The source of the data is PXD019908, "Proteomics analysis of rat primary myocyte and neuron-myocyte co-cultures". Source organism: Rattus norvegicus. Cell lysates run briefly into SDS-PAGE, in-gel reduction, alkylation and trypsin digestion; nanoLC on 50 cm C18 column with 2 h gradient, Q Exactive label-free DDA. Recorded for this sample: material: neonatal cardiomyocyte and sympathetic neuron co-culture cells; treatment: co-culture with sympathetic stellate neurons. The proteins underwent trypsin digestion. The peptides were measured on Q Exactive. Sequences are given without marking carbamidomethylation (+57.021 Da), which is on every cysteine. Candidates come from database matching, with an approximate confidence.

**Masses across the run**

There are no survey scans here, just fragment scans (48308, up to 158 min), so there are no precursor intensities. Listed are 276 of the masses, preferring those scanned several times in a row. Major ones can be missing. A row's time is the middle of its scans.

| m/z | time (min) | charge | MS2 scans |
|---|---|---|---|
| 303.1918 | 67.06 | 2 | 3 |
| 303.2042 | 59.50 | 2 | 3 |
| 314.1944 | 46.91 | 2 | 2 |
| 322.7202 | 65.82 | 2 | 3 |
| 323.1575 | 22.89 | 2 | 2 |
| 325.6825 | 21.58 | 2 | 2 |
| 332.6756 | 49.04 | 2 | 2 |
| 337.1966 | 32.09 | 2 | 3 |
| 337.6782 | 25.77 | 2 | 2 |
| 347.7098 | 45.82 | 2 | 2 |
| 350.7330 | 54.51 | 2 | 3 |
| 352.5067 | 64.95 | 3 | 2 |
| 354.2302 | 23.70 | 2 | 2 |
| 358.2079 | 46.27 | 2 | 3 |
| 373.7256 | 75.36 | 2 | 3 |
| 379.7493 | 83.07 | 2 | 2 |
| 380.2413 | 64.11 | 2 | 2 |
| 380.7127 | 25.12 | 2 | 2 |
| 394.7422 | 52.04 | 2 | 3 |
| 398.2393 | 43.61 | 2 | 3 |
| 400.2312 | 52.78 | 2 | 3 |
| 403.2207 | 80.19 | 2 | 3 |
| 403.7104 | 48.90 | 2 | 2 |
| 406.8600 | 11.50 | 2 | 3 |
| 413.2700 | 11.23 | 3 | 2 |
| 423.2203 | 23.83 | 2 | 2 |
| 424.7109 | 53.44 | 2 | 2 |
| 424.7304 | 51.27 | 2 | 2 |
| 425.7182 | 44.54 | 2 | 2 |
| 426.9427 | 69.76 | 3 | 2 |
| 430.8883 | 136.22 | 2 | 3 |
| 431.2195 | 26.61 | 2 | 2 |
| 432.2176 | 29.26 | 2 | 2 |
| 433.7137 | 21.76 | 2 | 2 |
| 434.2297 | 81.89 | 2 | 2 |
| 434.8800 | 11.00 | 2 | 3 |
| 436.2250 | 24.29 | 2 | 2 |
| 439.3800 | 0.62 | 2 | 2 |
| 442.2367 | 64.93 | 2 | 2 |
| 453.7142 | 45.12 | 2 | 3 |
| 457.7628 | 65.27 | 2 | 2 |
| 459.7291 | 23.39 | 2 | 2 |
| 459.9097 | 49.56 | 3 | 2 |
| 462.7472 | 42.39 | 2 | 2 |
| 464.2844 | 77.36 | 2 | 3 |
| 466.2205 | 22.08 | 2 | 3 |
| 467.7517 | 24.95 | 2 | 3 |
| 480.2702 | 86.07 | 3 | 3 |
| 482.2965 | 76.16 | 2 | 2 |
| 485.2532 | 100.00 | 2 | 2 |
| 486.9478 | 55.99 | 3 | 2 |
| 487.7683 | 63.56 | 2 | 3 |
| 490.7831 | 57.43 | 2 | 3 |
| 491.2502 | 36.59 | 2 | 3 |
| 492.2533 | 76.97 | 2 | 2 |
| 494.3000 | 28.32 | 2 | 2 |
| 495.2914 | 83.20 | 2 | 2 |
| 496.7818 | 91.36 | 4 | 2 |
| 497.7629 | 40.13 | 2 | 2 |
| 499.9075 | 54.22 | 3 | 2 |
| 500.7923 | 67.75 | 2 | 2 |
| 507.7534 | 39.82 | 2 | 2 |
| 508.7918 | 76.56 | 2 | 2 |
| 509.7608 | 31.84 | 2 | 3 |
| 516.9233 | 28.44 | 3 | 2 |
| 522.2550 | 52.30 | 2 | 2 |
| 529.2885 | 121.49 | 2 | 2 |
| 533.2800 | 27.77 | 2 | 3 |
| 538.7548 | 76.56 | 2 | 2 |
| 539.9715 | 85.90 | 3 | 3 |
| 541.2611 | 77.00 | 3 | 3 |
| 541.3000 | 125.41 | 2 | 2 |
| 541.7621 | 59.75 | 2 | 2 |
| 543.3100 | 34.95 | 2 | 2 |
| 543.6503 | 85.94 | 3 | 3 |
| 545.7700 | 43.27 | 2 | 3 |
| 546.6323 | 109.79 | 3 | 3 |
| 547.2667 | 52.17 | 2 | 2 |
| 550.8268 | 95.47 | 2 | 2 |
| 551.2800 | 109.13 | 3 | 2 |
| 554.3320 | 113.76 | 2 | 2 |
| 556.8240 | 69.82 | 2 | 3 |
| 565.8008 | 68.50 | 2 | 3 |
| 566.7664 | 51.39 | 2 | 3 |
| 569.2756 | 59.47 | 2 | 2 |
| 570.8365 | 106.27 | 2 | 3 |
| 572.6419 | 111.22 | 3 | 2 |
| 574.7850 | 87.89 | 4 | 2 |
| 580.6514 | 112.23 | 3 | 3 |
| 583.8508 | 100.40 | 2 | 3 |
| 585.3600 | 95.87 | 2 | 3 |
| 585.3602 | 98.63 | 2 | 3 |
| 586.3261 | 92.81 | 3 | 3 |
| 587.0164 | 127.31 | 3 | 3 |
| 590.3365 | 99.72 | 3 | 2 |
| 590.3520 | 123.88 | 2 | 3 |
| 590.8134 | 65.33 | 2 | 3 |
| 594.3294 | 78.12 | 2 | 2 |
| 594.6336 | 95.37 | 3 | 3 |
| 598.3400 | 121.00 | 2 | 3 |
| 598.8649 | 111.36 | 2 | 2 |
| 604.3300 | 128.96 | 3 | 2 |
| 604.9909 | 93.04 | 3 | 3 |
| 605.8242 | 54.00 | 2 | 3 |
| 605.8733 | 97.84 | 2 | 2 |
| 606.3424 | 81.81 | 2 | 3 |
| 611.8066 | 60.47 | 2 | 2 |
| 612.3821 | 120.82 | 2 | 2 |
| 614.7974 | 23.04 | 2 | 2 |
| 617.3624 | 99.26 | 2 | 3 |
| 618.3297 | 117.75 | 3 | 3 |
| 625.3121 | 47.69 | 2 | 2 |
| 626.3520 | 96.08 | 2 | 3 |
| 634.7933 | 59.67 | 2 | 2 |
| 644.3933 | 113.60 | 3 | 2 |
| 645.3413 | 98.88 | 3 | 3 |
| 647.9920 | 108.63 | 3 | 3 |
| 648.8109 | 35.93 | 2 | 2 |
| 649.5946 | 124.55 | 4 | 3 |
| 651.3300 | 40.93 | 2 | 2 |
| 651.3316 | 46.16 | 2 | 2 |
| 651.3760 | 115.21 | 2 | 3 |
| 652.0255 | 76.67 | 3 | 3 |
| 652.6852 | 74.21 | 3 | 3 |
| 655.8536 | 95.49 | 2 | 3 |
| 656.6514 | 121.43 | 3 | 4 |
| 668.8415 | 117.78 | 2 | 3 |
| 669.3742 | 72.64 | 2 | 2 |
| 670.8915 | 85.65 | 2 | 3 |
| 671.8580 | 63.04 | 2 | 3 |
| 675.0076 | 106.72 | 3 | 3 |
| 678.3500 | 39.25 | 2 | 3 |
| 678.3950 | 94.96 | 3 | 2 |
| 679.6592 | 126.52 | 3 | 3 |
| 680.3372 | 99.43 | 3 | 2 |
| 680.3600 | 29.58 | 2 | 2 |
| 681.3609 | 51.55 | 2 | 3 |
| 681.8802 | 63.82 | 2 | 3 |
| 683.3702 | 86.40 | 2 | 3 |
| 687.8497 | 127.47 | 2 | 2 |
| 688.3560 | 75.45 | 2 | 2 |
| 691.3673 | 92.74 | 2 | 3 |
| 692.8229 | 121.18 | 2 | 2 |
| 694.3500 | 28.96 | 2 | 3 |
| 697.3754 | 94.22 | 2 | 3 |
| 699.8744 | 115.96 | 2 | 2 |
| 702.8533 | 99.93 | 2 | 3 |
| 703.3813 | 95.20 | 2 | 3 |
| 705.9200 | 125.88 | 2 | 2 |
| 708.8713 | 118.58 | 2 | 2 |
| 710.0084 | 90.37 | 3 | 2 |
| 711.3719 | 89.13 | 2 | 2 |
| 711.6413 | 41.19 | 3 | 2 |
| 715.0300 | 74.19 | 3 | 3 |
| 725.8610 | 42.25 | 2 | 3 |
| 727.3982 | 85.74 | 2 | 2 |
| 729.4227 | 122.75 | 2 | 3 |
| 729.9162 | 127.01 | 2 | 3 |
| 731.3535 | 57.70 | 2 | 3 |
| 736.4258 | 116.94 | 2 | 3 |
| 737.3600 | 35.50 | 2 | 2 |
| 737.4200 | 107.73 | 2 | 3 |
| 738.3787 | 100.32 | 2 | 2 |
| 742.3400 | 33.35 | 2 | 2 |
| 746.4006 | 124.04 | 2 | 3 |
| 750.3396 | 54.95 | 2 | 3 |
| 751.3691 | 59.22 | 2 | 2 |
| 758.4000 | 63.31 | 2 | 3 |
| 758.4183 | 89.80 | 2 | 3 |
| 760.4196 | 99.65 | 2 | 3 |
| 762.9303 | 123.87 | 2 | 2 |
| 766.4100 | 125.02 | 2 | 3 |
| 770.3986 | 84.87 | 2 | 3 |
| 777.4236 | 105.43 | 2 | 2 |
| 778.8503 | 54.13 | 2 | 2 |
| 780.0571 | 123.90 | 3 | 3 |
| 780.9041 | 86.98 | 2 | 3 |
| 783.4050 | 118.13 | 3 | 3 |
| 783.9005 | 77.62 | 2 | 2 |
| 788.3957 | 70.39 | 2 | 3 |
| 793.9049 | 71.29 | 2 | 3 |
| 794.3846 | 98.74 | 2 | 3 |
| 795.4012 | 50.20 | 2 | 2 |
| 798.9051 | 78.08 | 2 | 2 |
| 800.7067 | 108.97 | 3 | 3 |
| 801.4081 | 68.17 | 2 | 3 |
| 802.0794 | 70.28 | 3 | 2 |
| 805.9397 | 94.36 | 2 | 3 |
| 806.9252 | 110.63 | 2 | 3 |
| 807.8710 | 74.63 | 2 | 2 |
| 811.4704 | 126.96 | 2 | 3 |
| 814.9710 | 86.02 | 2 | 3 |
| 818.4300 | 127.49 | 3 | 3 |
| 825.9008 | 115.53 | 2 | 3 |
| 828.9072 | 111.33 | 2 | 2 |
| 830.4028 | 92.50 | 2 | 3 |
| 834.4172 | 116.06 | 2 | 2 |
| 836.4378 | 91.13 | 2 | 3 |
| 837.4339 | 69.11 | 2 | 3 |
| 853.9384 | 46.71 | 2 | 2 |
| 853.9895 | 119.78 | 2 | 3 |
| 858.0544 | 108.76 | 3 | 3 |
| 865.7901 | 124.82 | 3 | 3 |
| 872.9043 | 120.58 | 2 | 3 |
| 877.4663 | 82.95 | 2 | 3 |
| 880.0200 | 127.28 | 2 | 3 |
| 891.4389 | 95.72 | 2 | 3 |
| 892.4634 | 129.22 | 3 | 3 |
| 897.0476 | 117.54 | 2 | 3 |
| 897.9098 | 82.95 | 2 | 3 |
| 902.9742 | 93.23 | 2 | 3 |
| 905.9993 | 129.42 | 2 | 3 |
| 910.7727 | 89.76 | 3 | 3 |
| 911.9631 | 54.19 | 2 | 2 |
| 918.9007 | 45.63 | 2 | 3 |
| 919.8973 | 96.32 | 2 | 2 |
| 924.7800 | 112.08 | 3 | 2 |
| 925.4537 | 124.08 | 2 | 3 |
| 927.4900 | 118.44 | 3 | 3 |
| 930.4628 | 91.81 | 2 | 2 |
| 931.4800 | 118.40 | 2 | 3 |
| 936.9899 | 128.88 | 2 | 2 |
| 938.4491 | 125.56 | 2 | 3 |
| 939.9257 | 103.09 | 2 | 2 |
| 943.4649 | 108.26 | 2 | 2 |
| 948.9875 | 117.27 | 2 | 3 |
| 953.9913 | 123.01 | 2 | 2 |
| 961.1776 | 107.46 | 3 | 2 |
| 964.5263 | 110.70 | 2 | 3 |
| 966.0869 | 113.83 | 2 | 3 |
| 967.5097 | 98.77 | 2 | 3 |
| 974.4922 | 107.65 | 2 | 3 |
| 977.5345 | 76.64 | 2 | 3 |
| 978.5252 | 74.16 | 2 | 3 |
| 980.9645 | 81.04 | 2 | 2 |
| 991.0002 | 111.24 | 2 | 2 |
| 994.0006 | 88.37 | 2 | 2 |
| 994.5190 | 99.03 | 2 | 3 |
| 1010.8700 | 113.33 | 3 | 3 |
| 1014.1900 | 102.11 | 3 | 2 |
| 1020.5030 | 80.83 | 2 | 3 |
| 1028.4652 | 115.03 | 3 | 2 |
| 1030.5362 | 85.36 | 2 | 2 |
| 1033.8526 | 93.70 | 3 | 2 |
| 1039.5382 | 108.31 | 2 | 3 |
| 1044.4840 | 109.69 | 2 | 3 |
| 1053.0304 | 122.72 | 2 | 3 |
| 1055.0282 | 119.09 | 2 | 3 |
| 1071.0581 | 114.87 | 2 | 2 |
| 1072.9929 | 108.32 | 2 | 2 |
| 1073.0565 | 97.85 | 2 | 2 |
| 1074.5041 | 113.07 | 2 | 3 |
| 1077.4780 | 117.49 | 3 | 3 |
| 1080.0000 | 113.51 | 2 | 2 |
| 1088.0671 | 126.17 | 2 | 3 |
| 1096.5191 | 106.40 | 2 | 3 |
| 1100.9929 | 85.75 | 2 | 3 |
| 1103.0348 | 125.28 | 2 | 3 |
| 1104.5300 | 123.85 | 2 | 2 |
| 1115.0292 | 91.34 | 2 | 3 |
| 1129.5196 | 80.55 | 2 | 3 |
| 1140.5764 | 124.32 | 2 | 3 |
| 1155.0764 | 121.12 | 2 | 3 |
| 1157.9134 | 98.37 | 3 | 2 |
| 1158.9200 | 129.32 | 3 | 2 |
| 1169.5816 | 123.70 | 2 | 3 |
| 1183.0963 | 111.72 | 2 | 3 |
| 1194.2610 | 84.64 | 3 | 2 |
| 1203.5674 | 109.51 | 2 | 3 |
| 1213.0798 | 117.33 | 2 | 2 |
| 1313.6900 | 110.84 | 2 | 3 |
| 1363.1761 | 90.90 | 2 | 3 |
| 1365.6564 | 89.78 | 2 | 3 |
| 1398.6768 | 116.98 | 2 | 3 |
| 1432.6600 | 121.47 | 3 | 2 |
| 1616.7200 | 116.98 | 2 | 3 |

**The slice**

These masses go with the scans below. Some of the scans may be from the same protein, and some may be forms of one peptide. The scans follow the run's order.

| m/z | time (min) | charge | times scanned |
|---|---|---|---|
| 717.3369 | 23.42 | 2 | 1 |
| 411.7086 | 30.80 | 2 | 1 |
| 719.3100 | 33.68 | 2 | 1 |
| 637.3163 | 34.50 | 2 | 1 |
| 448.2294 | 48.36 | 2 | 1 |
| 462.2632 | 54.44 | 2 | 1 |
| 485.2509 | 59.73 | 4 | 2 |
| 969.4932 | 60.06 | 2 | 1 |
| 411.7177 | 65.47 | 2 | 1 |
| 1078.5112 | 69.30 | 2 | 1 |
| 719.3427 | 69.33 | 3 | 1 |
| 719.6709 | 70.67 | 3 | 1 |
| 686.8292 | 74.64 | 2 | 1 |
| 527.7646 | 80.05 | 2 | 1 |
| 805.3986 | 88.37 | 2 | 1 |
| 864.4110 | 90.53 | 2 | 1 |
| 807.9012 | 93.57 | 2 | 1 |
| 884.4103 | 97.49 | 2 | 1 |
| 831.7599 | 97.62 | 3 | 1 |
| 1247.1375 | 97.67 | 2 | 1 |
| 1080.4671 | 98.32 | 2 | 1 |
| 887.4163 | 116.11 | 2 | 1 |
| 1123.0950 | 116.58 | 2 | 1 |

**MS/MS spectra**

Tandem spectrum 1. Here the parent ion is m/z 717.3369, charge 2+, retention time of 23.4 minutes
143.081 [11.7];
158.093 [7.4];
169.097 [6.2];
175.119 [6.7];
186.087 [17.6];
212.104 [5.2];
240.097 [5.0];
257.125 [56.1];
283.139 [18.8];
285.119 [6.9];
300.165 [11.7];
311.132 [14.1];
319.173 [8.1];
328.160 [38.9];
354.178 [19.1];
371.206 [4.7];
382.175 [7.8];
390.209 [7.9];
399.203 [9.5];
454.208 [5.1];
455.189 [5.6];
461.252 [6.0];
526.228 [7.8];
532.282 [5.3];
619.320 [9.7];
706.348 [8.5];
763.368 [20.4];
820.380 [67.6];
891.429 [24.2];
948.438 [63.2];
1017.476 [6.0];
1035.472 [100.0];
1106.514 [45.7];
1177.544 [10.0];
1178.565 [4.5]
Suggested sequence: AANAASGAGGSSAAAGSR (confidence 0.99)
Source protein: Protein CDV3 homolog (Cdv3, Q5XIM5)
Peaks accounted for:
ion	m/z
y1	175.119
y3	319.173
y4	390.209
y5	461.252
y6	532.282
y7	619.320
y8	706.348
y9	763.368
y10	820.380
y11	891.429
y12	948.438
y13	1035.472
y14	1106.514
y15	1177.544
b2	143.081
b3	257.125
b4	328.160
b5	399.203
y1-NH3	158.093
y13-H2O	1017.476
b3-NH3	240.097
b4-NH3	311.132
b5-NH3	382.175
b7-NH3	526.228
a4	300.165
a5	371.206
int(AN)	186.087

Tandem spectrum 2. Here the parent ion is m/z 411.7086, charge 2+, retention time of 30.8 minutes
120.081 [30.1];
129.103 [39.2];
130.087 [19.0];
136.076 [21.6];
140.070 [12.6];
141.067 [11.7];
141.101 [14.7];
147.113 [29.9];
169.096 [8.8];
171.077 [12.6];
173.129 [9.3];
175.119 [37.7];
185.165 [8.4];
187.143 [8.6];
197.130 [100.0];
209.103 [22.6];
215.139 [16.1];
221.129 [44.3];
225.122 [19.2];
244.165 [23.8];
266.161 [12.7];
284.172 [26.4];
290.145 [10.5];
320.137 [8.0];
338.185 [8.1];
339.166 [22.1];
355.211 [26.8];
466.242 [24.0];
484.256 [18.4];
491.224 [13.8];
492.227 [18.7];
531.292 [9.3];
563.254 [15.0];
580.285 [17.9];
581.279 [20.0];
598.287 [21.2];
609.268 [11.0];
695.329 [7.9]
Suggested sequence: (pyro)-QLNEAHK (confidence 0.99)
Source protein: Importin 7 (Predicted), isoform CRA_c (Ipo7, A6I801)
Peaks accounted for:
ion	m/z
y1	147.113
y2	284.172
y3	355.211
y4	484.256
y5	598.287
b2	225.122
b3	339.166
y1-H2O	129.103
y1-NH3	130.087
y2-H2O	266.161
y3-NH3	338.185
y4-H2O	466.242
y5-H2O	580.285
y5-NH3	581.279
a2	197.130
int(AH)	209.103

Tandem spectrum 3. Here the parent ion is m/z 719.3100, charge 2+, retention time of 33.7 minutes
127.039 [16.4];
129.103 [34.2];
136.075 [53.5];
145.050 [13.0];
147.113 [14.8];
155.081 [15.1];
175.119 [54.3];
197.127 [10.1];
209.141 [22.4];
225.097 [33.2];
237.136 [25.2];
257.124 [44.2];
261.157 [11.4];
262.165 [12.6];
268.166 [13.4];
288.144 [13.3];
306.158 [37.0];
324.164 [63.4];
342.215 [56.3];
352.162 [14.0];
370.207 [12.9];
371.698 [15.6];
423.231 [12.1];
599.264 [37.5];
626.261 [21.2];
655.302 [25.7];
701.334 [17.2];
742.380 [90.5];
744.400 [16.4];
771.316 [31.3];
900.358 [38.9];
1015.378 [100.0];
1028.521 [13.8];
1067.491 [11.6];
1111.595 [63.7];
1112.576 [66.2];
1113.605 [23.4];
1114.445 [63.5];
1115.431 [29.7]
Suggested sequence: VSHVDEGDYTCR (confidence 0.90)
Source protein: Interleukin-1 receptor-like 1 (Il1rl1, Q62611)
Peaks accounted for:
ion	m/z
y1	175.119
y4	599.264
y6	771.316
y7	900.358
y8	1015.378
y9	1114.445
y10^2	626.261
b3	324.164
b4	423.231
b3-H2O	306.158
int(HV-CO)	209.141
int(SH)	225.097
int(HV)	237.136
int(HVD)	352.162
imm Y	136.075

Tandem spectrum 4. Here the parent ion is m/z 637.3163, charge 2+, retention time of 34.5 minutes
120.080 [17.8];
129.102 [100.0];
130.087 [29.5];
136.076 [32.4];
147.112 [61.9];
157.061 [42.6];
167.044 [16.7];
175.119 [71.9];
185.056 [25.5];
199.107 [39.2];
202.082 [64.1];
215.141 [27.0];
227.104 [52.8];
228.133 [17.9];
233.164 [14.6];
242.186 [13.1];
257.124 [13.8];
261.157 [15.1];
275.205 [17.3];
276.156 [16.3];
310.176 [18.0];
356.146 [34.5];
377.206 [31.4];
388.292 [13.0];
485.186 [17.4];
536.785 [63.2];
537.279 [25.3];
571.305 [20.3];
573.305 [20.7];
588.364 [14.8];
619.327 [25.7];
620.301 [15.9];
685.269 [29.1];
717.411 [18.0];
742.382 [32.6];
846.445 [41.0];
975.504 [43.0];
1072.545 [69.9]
Suggested sequence: SNPEEEAELKK (confidence 0.99)
Source protein: BAG family molecular chaperone regulator 1 (Bag1, B0K019)
Peaks accounted for:
ion	m/z
y1	147.112
y2	275.205
y3	388.292
y5	588.364
y6	717.411
y7	846.445
y8	975.504
y9	1072.545
y9^2	536.785
b2	202.082
y1-H2O	129.102
y1-NH3	130.087
b2-NH3	185.056
int(PEE)	356.146
int(PEEE)	485.186
int(PEEEAE)	685.269

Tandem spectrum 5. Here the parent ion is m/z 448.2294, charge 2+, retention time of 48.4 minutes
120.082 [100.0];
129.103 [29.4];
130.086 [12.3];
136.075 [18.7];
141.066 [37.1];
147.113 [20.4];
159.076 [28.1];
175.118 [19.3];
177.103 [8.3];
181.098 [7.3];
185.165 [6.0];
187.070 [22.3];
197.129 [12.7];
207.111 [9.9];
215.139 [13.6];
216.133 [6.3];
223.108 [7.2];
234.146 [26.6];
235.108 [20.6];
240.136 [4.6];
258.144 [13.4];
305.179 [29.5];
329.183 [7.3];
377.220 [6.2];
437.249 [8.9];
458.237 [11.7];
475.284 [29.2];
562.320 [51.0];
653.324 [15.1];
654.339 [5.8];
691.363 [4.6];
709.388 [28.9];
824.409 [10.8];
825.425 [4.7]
Suggested sequence: ADFSGIASK (confidence 0.99)
Source protein: Serpin B6 (Serpinb6a, A0ABK0LM84)
Peaks accounted for:
ion	m/z
y1	147.113
y2	234.146
y3	305.179
y5	475.284
y6	562.320
y7	709.388
y8	824.409
b2	187.070
y1-H2O	129.103
y1-NH3	130.086
y2-H2O	216.133
a2	159.076
int(FS-CO)	207.111
int(FS)	235.108
int(SGI-H2O)	240.136
int(SGI)	258.144
int(SGIA)	329.183
imm F	120.082

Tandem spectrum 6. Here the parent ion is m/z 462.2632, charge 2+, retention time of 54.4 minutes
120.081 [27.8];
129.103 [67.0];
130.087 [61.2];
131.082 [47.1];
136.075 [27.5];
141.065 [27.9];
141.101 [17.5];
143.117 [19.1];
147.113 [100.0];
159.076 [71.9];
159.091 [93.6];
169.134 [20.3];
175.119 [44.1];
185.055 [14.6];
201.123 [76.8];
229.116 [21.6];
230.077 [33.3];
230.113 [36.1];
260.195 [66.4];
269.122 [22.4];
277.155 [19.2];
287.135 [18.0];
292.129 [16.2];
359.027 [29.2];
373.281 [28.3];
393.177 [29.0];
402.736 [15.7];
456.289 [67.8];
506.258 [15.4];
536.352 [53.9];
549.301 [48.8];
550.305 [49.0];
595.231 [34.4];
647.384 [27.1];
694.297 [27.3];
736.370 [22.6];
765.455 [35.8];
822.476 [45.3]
Suggested sequence: TGTQYLLK (confidence 0.99)
Source protein: Serpin B6 (Serpinb6a, A0ABK0LM84)
Peaks accounted for:
ion	m/z
y1	147.113
y2	260.195
y3	373.281
y4	536.352
y6	765.455
y7	822.476
b2	159.076
y1-H2O	129.103
y1-NH3	130.087
y5-NH3	647.384
y7-H2O^2	402.736
b2-H2O	141.065
a2	131.082
int(TQ)	230.113
int(YL)	277.155
int(GTQ)	287.135
int(QY)	292.129
int(TQY)	393.177
imm Y	136.075

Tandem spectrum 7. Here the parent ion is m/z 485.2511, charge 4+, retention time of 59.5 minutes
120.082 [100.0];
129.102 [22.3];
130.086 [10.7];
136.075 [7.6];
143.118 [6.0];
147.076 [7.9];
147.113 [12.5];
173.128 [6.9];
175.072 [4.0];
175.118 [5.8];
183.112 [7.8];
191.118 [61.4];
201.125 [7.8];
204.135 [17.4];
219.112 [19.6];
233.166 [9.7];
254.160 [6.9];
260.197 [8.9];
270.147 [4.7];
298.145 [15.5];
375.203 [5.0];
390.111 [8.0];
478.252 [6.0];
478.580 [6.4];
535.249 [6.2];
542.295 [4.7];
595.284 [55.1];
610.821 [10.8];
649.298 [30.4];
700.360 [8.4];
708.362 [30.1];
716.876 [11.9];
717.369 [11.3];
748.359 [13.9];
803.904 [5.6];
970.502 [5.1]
Suggested sequence: AFLSSPDHLNRPIN(deam)GNGK (confidence 0.60) / AFLSSPDHLNRPINGN(deam)GK (confidence 0.35)
Source protein: Glutathione S-transferase P (Gstp1, P04906)
Peaks accounted for (best match):
ion	m/z
y1	147.113
y2	204.135
y4	375.203
y7	700.360
y9	970.502
y10^2	542.295
y11^2	610.821
y13^2	716.876
y13^3	478.252
y15^2	803.904
b2	219.112
y1-H2O	129.102
y1-NH3	130.086
y13-NH3^2	708.362
a2	191.118
int(SS-CO)	147.076
int(LS-CO)	173.128
int(SS)	175.072
int(LS-H2O)	183.112
int(LS)	201.125
int(RP)	254.160
imm F	120.082

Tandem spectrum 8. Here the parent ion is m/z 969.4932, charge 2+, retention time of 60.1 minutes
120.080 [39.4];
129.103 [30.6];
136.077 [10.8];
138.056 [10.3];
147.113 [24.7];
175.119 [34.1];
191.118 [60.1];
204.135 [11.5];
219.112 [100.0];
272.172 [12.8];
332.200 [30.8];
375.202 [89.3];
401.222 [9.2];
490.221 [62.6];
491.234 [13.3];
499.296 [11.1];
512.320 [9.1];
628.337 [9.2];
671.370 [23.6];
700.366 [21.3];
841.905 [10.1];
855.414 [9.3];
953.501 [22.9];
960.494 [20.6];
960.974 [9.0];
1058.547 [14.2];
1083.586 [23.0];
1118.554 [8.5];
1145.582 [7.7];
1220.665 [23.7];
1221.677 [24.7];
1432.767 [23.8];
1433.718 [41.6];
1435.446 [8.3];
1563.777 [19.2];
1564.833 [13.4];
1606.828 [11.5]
Suggested sequence: AFLSSPDHLNRPIN(deam)GNGK (confidence 0.98)
Source protein: Glutathione S-transferase P (Gstp1, P04906)
Peaks accounted for:
ion	m/z
y1	147.113
y2	204.135
y4	375.202
y5	490.221
y7	700.366
y10	1083.586
y11	1220.665
b2	219.112
b3	332.200
b8	855.414
b14	1563.777
y1-H2O	129.103
b4-H2O	401.222
a2	191.118
precursor-H2O^2	960.494
precursor-NH3^2	960.974
imm F	120.080
y11+i	1221.677

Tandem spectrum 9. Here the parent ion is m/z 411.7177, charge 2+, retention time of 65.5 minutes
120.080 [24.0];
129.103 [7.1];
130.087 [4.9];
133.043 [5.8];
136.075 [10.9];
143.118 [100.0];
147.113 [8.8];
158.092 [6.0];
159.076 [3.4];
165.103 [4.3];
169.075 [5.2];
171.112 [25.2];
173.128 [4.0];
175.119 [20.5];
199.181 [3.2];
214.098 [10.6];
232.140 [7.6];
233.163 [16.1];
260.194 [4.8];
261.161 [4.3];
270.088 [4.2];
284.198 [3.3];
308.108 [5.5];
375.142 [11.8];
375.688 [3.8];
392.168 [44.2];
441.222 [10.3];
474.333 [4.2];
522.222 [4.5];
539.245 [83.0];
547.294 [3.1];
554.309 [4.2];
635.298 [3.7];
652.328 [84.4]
Suggested sequence: GILFCGR (confidence 0.99)
Source protein: Serpin B6 (Serpinb6a, A0ABK0LM84)
Peaks accounted for:
ion	m/z
y1	175.119
y2	232.140
y3	392.168
y4	539.245
y5	652.328
b2	171.112
b3	284.198
y1-NH3	158.092
y3-NH3	375.142
y4-NH3	522.222
y5-NH3	635.298
a2	143.118
int(LF-CO)	233.163
int(LF)	261.161
int(FC)	308.108
imm F	120.080
imm C(cam)	133.043

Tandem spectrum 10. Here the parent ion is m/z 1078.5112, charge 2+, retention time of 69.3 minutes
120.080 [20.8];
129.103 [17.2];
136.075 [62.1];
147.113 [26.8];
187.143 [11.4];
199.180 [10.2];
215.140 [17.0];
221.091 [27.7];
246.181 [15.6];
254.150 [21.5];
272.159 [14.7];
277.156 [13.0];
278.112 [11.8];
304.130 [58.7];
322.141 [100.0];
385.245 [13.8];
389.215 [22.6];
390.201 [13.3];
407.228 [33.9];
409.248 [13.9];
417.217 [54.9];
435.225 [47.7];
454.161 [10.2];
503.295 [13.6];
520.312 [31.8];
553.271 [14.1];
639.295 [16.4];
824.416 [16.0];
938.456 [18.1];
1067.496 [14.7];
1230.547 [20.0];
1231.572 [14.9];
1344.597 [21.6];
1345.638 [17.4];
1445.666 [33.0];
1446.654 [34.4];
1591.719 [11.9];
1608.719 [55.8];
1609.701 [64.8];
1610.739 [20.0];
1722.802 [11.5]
Suggested sequence: YGTLIYTNYENGKDDYVK (confidence 0.99)
Source protein: Glutathione S-transferase P (Gstp1, P04906)
Peaks accounted for:
ion	m/z
y1	147.113
y2	246.181
y3	409.248
y5	639.295
y7	824.416
y8	938.456
y9	1067.496
y10	1230.547
y11	1344.597
y12	1445.666
y13	1608.719
b2	221.091
b3	322.141
b4	435.225
y1-H2O	129.103
y13-NH3	1591.719
b3-H2O	304.130
b4-H2O	417.217
a4	407.228
int(TL-CO)	187.143
int(TL)	215.140
int(GTL-H2O)	254.150
int(GTL)	272.159
int(IY)	277.156
int(NY)	278.112
int(GTLI)	385.245
imm Y	136.075

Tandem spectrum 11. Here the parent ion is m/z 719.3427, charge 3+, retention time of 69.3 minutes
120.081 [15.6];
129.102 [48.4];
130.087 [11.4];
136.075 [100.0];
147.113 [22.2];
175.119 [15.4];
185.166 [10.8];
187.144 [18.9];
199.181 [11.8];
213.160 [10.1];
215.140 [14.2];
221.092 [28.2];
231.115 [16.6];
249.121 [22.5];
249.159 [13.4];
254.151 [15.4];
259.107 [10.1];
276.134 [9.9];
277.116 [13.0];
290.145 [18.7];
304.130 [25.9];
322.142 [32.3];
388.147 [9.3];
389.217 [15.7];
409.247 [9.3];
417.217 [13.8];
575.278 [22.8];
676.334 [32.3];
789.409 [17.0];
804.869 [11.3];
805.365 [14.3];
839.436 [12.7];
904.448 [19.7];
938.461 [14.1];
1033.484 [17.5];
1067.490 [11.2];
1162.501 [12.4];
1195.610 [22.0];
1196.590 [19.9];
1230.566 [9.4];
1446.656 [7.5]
Same neutral mass as scan 10, in a different charge state and at about the same time. The peaks in common include that scan's b2, b3, y1, y3, y8 and y10.
Suggested sequence: YGTLIYTNYENGKDDYVK (confidence 0.90)
Source protein: Glutathione S-transferase P (Gstp1, P04906)
Peaks accounted for:
ion	m/z
y1	147.113
y3	409.247
y8	938.461
y10	1230.566
y13^2	804.869
b2	221.092
b3	322.142
y1-H2O	129.102
y1-NH3	130.087
b3-H2O	304.130
b4-H2O	417.217
imm Y	136.075
y13^2+i	805.365

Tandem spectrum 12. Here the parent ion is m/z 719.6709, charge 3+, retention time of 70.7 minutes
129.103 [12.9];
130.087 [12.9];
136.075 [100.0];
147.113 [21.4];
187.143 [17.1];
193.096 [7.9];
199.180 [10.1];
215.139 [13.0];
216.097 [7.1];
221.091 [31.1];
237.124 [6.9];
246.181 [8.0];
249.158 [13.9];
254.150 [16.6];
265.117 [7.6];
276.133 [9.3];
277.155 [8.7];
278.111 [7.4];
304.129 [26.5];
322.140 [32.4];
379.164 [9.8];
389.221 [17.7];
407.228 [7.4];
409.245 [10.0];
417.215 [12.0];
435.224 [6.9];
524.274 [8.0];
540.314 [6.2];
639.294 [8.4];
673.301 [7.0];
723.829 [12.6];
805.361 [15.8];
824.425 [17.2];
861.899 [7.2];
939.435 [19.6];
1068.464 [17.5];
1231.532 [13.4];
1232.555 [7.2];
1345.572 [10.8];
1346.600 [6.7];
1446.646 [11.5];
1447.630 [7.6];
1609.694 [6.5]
Against scan 10, this peptide measures about 0.98 Da heavier. The peaks in common include that scan's b2, b3, b4, y1, y2, y3, y5 and y7. Moved by the same mass: scan 10's y8 to 939.435, y9 to 1068.464, y10 to 1231.532, y11 to 1345.572, y12 to 1446.646.
Suggested sequence: YGTLIYTNYEN(deam)GKDDYVK (confidence 0.98)
Source protein: Glutathione S-transferase P (Gstp1, P04906)
Peaks accounted for:
ion	m/z
y1	147.113
y2	246.181
y3	409.245
y4	524.274
y5	639.294
y7	824.425
y8	939.435
y9	1068.464
y10	1231.532
y11	1345.572
y11^2	673.301
y12	1446.646
y12^2	723.829
y13	1609.694
y13^2	805.361
y14^2	861.899
b2	221.091
b3	322.140
b4	435.224
y1-H2O	129.103
y1-NH3	130.087
b3-H2O	304.129
b4-H2O	417.215
a2	193.096
a4	407.228
int(TL-CO)	187.143
int(TL)	215.139
int(TN)	216.097
int(YT-CO)	237.124
int(IY-CO)	249.158
int(YT)	265.117
int(IY)	277.155
int(NY)	278.111
int(YTN)	379.164
imm Y	136.075

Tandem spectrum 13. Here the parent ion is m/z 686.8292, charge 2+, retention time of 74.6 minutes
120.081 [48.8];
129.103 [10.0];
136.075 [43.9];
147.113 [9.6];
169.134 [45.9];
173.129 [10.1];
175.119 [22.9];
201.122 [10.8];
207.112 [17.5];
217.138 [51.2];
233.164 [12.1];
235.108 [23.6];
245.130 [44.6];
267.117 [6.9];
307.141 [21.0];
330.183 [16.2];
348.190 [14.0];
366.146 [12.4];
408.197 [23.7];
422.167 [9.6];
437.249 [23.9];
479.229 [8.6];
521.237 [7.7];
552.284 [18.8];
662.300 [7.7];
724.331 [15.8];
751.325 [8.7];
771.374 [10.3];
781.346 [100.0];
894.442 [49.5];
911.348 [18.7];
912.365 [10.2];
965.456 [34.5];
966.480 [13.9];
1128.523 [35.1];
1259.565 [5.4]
Suggested sequence: LMYAIGGDDYVR (confidence 0.99)
Source protein: Prenylcysteine oxidase 1 (Pcyox1, Q99ML5)
Peaks accounted for:
ion	m/z
y1	175.119
y3	437.249
y4	552.284
y6	724.331
y7	781.346
y8	894.442
y9	965.456
y10	1128.523
y11	1259.565
b2	245.130
b3	408.197
b4	479.229
a2	217.138
int(YA-CO)	207.112
int(YA)	235.108
int(YAI)	348.190
int(MYA)	366.146
imm Y	136.075

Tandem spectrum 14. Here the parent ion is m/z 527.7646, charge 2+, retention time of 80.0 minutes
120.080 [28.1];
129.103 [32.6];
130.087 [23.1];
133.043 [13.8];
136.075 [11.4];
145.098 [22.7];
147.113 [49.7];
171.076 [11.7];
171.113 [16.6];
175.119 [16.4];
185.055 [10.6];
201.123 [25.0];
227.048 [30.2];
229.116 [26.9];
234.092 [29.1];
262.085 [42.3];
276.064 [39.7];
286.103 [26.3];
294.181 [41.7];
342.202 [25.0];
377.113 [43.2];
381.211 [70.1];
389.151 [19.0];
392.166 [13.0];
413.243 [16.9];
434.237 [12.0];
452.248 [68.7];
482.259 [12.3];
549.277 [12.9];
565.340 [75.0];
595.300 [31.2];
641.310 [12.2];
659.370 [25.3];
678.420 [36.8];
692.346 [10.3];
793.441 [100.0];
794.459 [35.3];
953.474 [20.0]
Suggested sequence: TCDILASFK (confidence 0.99)
Source protein: Serpin B6 (Serpinb6a, A0ABK0LM84)
Peaks accounted for:
ion	m/z
y1	147.113
y2	294.181
y3	381.211
y4	452.248
y5	565.340
y6	678.420
y7	793.441
y8	953.474
b2	262.085
b3	377.113
y1-H2O	129.103
y1-NH3	130.087
y4-H2O	434.237
a2	234.092
int(DI-CO)	201.123
int(DI)	229.116
int(CD)	276.064
int(DIL)	342.202
int(CDI)	389.151
imm F	120.080
imm C(cam)	133.043

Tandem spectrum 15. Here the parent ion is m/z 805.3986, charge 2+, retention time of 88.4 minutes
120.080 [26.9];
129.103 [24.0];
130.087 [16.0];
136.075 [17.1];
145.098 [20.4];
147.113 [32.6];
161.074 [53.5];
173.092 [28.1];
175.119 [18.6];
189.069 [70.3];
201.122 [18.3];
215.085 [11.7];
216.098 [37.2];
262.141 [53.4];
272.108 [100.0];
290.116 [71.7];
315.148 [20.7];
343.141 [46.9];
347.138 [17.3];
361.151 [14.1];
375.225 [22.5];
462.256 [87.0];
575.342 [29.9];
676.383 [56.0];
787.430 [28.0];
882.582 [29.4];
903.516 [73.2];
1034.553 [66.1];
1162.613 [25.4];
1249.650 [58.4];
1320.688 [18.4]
Suggested sequence: GMTASQMVQTLSLDK (confidence 0.99)
Source protein: Serpin B6 (Serpinb6a, A0ABK0LM84)
Peaks accounted for:
ion	m/z
y1	147.113
y2	262.141
y3	375.225
y4	462.256
y5	575.342
y6	676.383
y8	903.516
y9	1034.553
y10	1162.613
y11	1249.650
y12	1320.688
b2	189.069
b3	290.116
b4	361.151
y1-H2O	129.103
y1-NH3	130.087
y7-NH3	787.430
b3-H2O	272.108
b4-H2O	343.141
a2	161.074
int(TA-CO)	145.098
int(TA)	173.092
int(LS)	201.122
int(SQ)	216.098
int(SQM)	347.138

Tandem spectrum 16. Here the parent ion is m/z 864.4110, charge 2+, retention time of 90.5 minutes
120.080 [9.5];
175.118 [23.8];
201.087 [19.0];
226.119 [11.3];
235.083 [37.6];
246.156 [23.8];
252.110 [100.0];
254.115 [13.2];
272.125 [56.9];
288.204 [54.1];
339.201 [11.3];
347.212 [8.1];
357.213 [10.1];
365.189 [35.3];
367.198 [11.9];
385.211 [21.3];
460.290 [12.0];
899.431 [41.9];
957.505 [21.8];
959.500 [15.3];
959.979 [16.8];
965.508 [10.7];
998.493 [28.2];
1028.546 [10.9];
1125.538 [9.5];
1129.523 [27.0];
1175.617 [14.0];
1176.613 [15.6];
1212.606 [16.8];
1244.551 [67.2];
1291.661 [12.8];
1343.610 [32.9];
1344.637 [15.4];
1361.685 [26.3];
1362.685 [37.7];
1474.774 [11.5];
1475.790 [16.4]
Suggested sequence: EAALVDMVND(-h2o)GVEDLR (confidence 0.40) / EAALVDMVNDGVED(-h2o)LR (confidence 0.40)
Source protein: Glutathione S-transferase P (Gstp1, P04906)
Peaks accounted for (best match):
ion	m/z
y1	175.118
y2	288.204
y8	899.431
y9	998.493
y10	1129.523
y11	1244.551
y12	1343.610
b2	201.087
b3	272.125
b4	385.211
b3-H2O	254.115
b4-H2O	367.198
a4	357.213

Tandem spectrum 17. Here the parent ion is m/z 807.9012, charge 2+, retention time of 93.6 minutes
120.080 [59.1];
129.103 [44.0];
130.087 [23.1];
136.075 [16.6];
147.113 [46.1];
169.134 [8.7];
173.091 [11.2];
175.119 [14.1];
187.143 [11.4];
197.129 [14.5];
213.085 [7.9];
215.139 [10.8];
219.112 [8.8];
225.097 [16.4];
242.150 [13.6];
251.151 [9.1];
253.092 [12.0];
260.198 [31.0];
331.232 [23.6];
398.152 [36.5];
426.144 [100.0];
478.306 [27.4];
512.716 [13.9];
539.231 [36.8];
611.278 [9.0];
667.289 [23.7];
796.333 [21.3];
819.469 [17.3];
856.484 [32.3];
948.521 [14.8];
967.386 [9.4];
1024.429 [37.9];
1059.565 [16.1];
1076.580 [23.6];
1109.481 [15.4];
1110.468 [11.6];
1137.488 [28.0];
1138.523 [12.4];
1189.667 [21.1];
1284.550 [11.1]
Suggested sequence: (ac)-MDHLQEGNGIFALK (confidence 0.99)
Source protein: Serpin B6 (Serpinb6a, A0ABK0LM84)
Peaks accounted for:
ion	m/z
y1	147.113
y2	260.198
y3	331.232
y4	478.306
y8	819.469
y9	948.521
y10	1076.580
y11	1189.667
b3	426.144
b4	539.231
b5	667.289
b6	796.333
b8	967.386
b9	1024.429
b9^2	512.716
b10	1137.488
b11	1284.550
y1-H2O	129.103
y1-NH3	130.087
y10-NH3	1059.565
a3	398.152
int(FA)	219.112
int(LQ)	242.150
int(HL)	251.151
int(DH)	253.092
imm F	120.080

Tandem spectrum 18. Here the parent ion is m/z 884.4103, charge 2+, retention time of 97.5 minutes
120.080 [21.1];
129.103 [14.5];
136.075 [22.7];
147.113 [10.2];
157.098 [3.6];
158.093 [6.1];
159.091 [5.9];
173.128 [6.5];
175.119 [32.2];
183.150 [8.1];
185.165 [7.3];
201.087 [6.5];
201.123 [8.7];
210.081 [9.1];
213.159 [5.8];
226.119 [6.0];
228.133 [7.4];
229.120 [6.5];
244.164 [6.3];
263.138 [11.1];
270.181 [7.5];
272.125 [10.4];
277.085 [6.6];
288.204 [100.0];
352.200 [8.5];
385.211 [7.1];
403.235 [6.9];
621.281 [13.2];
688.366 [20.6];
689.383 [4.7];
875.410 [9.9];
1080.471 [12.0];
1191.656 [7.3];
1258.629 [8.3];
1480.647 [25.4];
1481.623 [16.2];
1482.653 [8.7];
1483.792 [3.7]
Suggested sequence: EAALVDMVNDGVEDLR and a sodium ion in place of a proton (+21.982 Da), position not fixed by the fragments (confidence 0.90)
Source protein: Glutathione S-transferase P (Gstp1, P04906)
Peaks accounted for:
ion	m/z
y1	175.119
y2	288.204
y3	403.235
y6	688.366
b2	201.087
b3	272.125
b4	385.211
b6	621.281
b10	1080.471
b14	1480.647
y1-NH3	158.093
precursor-H2O^2	875.410
int(GV-CO)	129.103
int(GV)	157.098
int(LV-CO)	185.165
int(VE-CO)	201.123
int(LV)	213.159
int(VE)	229.120

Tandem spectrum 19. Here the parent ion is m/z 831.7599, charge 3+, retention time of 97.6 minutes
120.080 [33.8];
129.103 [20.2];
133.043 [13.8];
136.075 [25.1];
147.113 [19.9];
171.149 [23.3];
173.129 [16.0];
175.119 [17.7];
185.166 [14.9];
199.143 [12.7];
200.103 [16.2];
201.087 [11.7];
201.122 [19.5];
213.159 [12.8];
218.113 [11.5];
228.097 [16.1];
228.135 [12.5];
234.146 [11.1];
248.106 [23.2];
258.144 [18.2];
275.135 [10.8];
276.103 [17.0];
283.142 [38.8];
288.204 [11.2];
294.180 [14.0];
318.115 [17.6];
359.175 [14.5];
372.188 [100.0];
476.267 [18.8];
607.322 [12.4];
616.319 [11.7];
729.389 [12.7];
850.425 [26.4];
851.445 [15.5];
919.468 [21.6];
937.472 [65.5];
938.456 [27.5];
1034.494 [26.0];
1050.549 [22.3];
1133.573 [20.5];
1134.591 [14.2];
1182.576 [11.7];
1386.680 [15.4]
Suggested sequence: VVCSGLLQASNSNLISGSVMSIEK (confidence 0.90)
Source protein: Prenylcysteine oxidase 1 (Pcyox1, Q99ML5)
Peaks accounted for:
ion	m/z
y1	147.113
y4	476.267
y5	607.322
y8	850.425
y9	937.472
y10	1050.549
b2	199.143
b3	359.175
b6	616.319
b7	729.389
y1-H2O	129.103
y2-H2O	258.144
y9-H2O	919.468
a2	171.149
imm C(cam)	133.043

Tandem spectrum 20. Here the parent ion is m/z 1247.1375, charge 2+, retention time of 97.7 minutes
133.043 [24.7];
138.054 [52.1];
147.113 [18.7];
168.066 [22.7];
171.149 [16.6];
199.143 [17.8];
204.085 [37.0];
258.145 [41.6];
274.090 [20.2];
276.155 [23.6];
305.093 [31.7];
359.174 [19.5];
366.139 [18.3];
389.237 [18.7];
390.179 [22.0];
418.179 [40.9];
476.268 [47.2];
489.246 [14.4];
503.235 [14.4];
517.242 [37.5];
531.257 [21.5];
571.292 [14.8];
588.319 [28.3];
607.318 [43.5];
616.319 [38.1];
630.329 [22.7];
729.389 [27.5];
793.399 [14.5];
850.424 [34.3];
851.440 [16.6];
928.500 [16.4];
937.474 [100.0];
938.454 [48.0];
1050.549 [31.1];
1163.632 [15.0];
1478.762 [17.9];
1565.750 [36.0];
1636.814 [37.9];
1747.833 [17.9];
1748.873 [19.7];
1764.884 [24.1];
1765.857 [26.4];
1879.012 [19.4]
The same neutral mass as scan 19, in a different charge state and at about the same time. The peaks in common include scan 19's b6, b7, y1, y4, y5, y8, y9 and y10.
Suggested sequence: VVCSGLLQASNSNLISGSVMSIEK (confidence 0.99)
Source protein: Prenylcysteine oxidase 1 (Pcyox1, Q99ML5)
Peaks accounted for:
ion	m/z
y1	147.113
y2	276.155
y3	389.237
y4	476.268
y5	607.318
y7	793.399
y8	850.424
y9	937.474
y10	1050.549
y11	1163.632
y14	1478.762
y16	1636.814
y17	1764.884
b2	199.143
b3	359.174
b5	503.235
b6	616.319
b7	729.389
b9	928.500
y2-H2O	258.145
y12-H2O^2	630.329
y17-NH3	1747.833
a2	171.149
a6	588.319
int(CSG)	305.093
int(CSGL)	418.179
imm C(cam)	133.043

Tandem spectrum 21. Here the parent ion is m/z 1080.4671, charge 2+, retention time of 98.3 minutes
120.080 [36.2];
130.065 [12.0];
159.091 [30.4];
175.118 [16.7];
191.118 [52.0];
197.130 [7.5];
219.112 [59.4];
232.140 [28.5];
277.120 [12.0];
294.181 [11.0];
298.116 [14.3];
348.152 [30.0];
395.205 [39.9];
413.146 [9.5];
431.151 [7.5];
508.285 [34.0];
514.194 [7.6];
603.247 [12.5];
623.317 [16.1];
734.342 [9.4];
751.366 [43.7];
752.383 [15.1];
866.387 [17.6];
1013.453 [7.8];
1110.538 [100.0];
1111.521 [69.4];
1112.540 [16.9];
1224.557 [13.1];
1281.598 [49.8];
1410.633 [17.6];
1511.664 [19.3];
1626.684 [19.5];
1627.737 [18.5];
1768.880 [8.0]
Suggested sequence: unassigned

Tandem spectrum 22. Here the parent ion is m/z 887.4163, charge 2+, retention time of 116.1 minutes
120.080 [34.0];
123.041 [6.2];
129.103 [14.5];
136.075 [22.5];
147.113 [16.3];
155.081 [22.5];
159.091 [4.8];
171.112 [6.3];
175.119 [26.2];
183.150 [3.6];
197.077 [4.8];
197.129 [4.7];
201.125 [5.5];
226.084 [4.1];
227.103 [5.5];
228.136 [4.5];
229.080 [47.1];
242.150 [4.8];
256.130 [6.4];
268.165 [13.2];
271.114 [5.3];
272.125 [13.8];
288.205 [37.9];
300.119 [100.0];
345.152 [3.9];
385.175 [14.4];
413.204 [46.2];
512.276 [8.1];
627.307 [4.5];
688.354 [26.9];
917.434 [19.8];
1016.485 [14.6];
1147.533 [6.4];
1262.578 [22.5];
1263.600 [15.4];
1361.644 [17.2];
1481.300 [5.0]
Compared with scan 18, this peptide measures about 6.01 Da heavier. Shared peaks include scan 18's y1, y2 and y6. Moved by the same mass: scan 18's b6 to 627.307.
Suggested sequence: (fo)-EAALVDMVNDGVEDLR (confidence 0.90)
Source protein: Glutathione S-transferase P (Gstp1, P04906)
Peaks accounted for:
ion	m/z
y1	175.119
y2	288.205
y6	688.354
y8	917.434
y9	1016.485
y10	1147.533
y11	1262.578
y12	1361.644
b2	229.080
b3	300.119
b4	413.204
b5	512.276
b6	627.307
a3	272.125

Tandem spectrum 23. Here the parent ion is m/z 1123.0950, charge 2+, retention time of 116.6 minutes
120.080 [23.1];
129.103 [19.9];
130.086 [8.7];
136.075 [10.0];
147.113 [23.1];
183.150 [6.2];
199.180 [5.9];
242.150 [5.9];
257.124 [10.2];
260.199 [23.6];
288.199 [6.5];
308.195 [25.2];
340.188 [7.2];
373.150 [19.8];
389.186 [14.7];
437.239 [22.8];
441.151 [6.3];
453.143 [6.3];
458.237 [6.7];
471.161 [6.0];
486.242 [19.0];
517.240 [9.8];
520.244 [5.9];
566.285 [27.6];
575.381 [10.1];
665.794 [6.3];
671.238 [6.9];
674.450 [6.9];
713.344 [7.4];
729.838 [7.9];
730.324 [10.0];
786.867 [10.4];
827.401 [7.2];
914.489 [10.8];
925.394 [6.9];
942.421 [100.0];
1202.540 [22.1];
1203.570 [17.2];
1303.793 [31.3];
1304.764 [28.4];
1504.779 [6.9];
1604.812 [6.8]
Suggested sequence: PPIEEFNDPYQQLVTTLIK (confidence 0.99)
Source protein: Prenylcysteine oxidase 1 (Pcyox1, Q99ML5)
Peaks accounted for:
ion	m/z
y1	147.113
y2	260.199
y5	575.381
y6	674.450
b3	308.195
b4	437.239
b5	566.285
b6	713.344
b7	827.401
b8	942.421
b10	1202.540
y1-H2O	129.103
y1-NH3	130.086
b8-NH3	925.394
int(QL)	242.150
int(QQ)	257.124
int(PIE)	340.188
int(PYQ)	389.186
int(PYQQ)	517.240
imm F	120.080
imm Y	136.075

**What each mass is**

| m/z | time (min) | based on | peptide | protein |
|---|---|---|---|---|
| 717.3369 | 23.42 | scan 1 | AANAASGAGGSSAAAGSR | Cdv3 |
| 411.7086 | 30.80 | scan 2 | (pyro)-QLNEAHK | Ipo7 |
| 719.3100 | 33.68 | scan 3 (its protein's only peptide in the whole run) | VSHVDEGDYTCR | Il1rl1 (rests on one peptide) |
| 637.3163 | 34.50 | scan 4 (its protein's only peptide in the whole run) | SNPEEEAELKK | Bag1 (rests on one peptide) |
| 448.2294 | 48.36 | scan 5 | ADFSGIASK | Serpinb6a |
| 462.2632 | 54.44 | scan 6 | TGTQYLLK | Serpinb6a |
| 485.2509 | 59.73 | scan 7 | AFLSSPDHLNRPIN(deam)GNGK (site uncertain) | Gstp1 |
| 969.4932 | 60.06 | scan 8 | AFLSSPDHLNRPIN(deam)GNGK | Gstp1 |
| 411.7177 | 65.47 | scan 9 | GILFCGR | Serpinb6a |
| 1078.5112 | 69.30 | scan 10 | YGTLIYTNYENGKDDYVK | Gstp1 |
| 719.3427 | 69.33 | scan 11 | YGTLIYTNYENGKDDYVK | Gstp1 |
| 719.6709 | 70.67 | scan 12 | YGTLIYTNYEN(deam)GKDDYVK | Gstp1 |
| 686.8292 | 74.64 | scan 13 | LMYAIGGDDYVR | Pcyox1 |
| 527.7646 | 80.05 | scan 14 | TCDILASFK | Serpinb6a |
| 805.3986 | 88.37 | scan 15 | GMTASQMVQTLSLDK | Serpinb6a |
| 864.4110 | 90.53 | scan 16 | EAALVDMVND(-h2o)GVEDLR (site uncertain) | Gstp1 |
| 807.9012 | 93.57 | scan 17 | (ac)-MDHLQEGNGIFALK | Serpinb6a |
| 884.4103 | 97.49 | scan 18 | EAALVDMVNDGVEDLR plus a sodium ion in place of a proton (+21.982 Da), site not determined | Gstp1 |
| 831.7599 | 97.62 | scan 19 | VVCSGLLQASNSNLISGSVMSIEK | Pcyox1 |
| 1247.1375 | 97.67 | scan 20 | VVCSGLLQASNSNLISGSVMSIEK | Pcyox1 |
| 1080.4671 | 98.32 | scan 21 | not assigned | - |
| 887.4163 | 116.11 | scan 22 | (fo)-EAALVDMVNDGVEDLR | Gstp1 |
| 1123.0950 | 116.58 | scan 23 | PPIEEFNDPYQQLVTTLIK | Pcyox1 |

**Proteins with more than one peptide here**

- Scans 5, 6, 9, 14, 15 and 17: 6 peptides of Serpin B6 (Serpinb6a, A0ABK0LM84). These scans cover residues 65-78, 111-125, 148-155, 165-173, 366-374 and 433-439 of its 443 residues.
- Scans 7, 8, 10, 11, 12, 16, 18 and 22: 3 peptides of Glutathione S-transferase P (Gstp1, P04906). These scans cover residues 86-101, 104-121 and 192-209 of its 210 residues.
- Scans 13, 19, 20 and 23: 3 peptides of Prenylcysteine oxidase 1 (Pcyox1, Q99ML5). These scans cover residues 182-193, 256-279 and 330-348 of its 504 residues.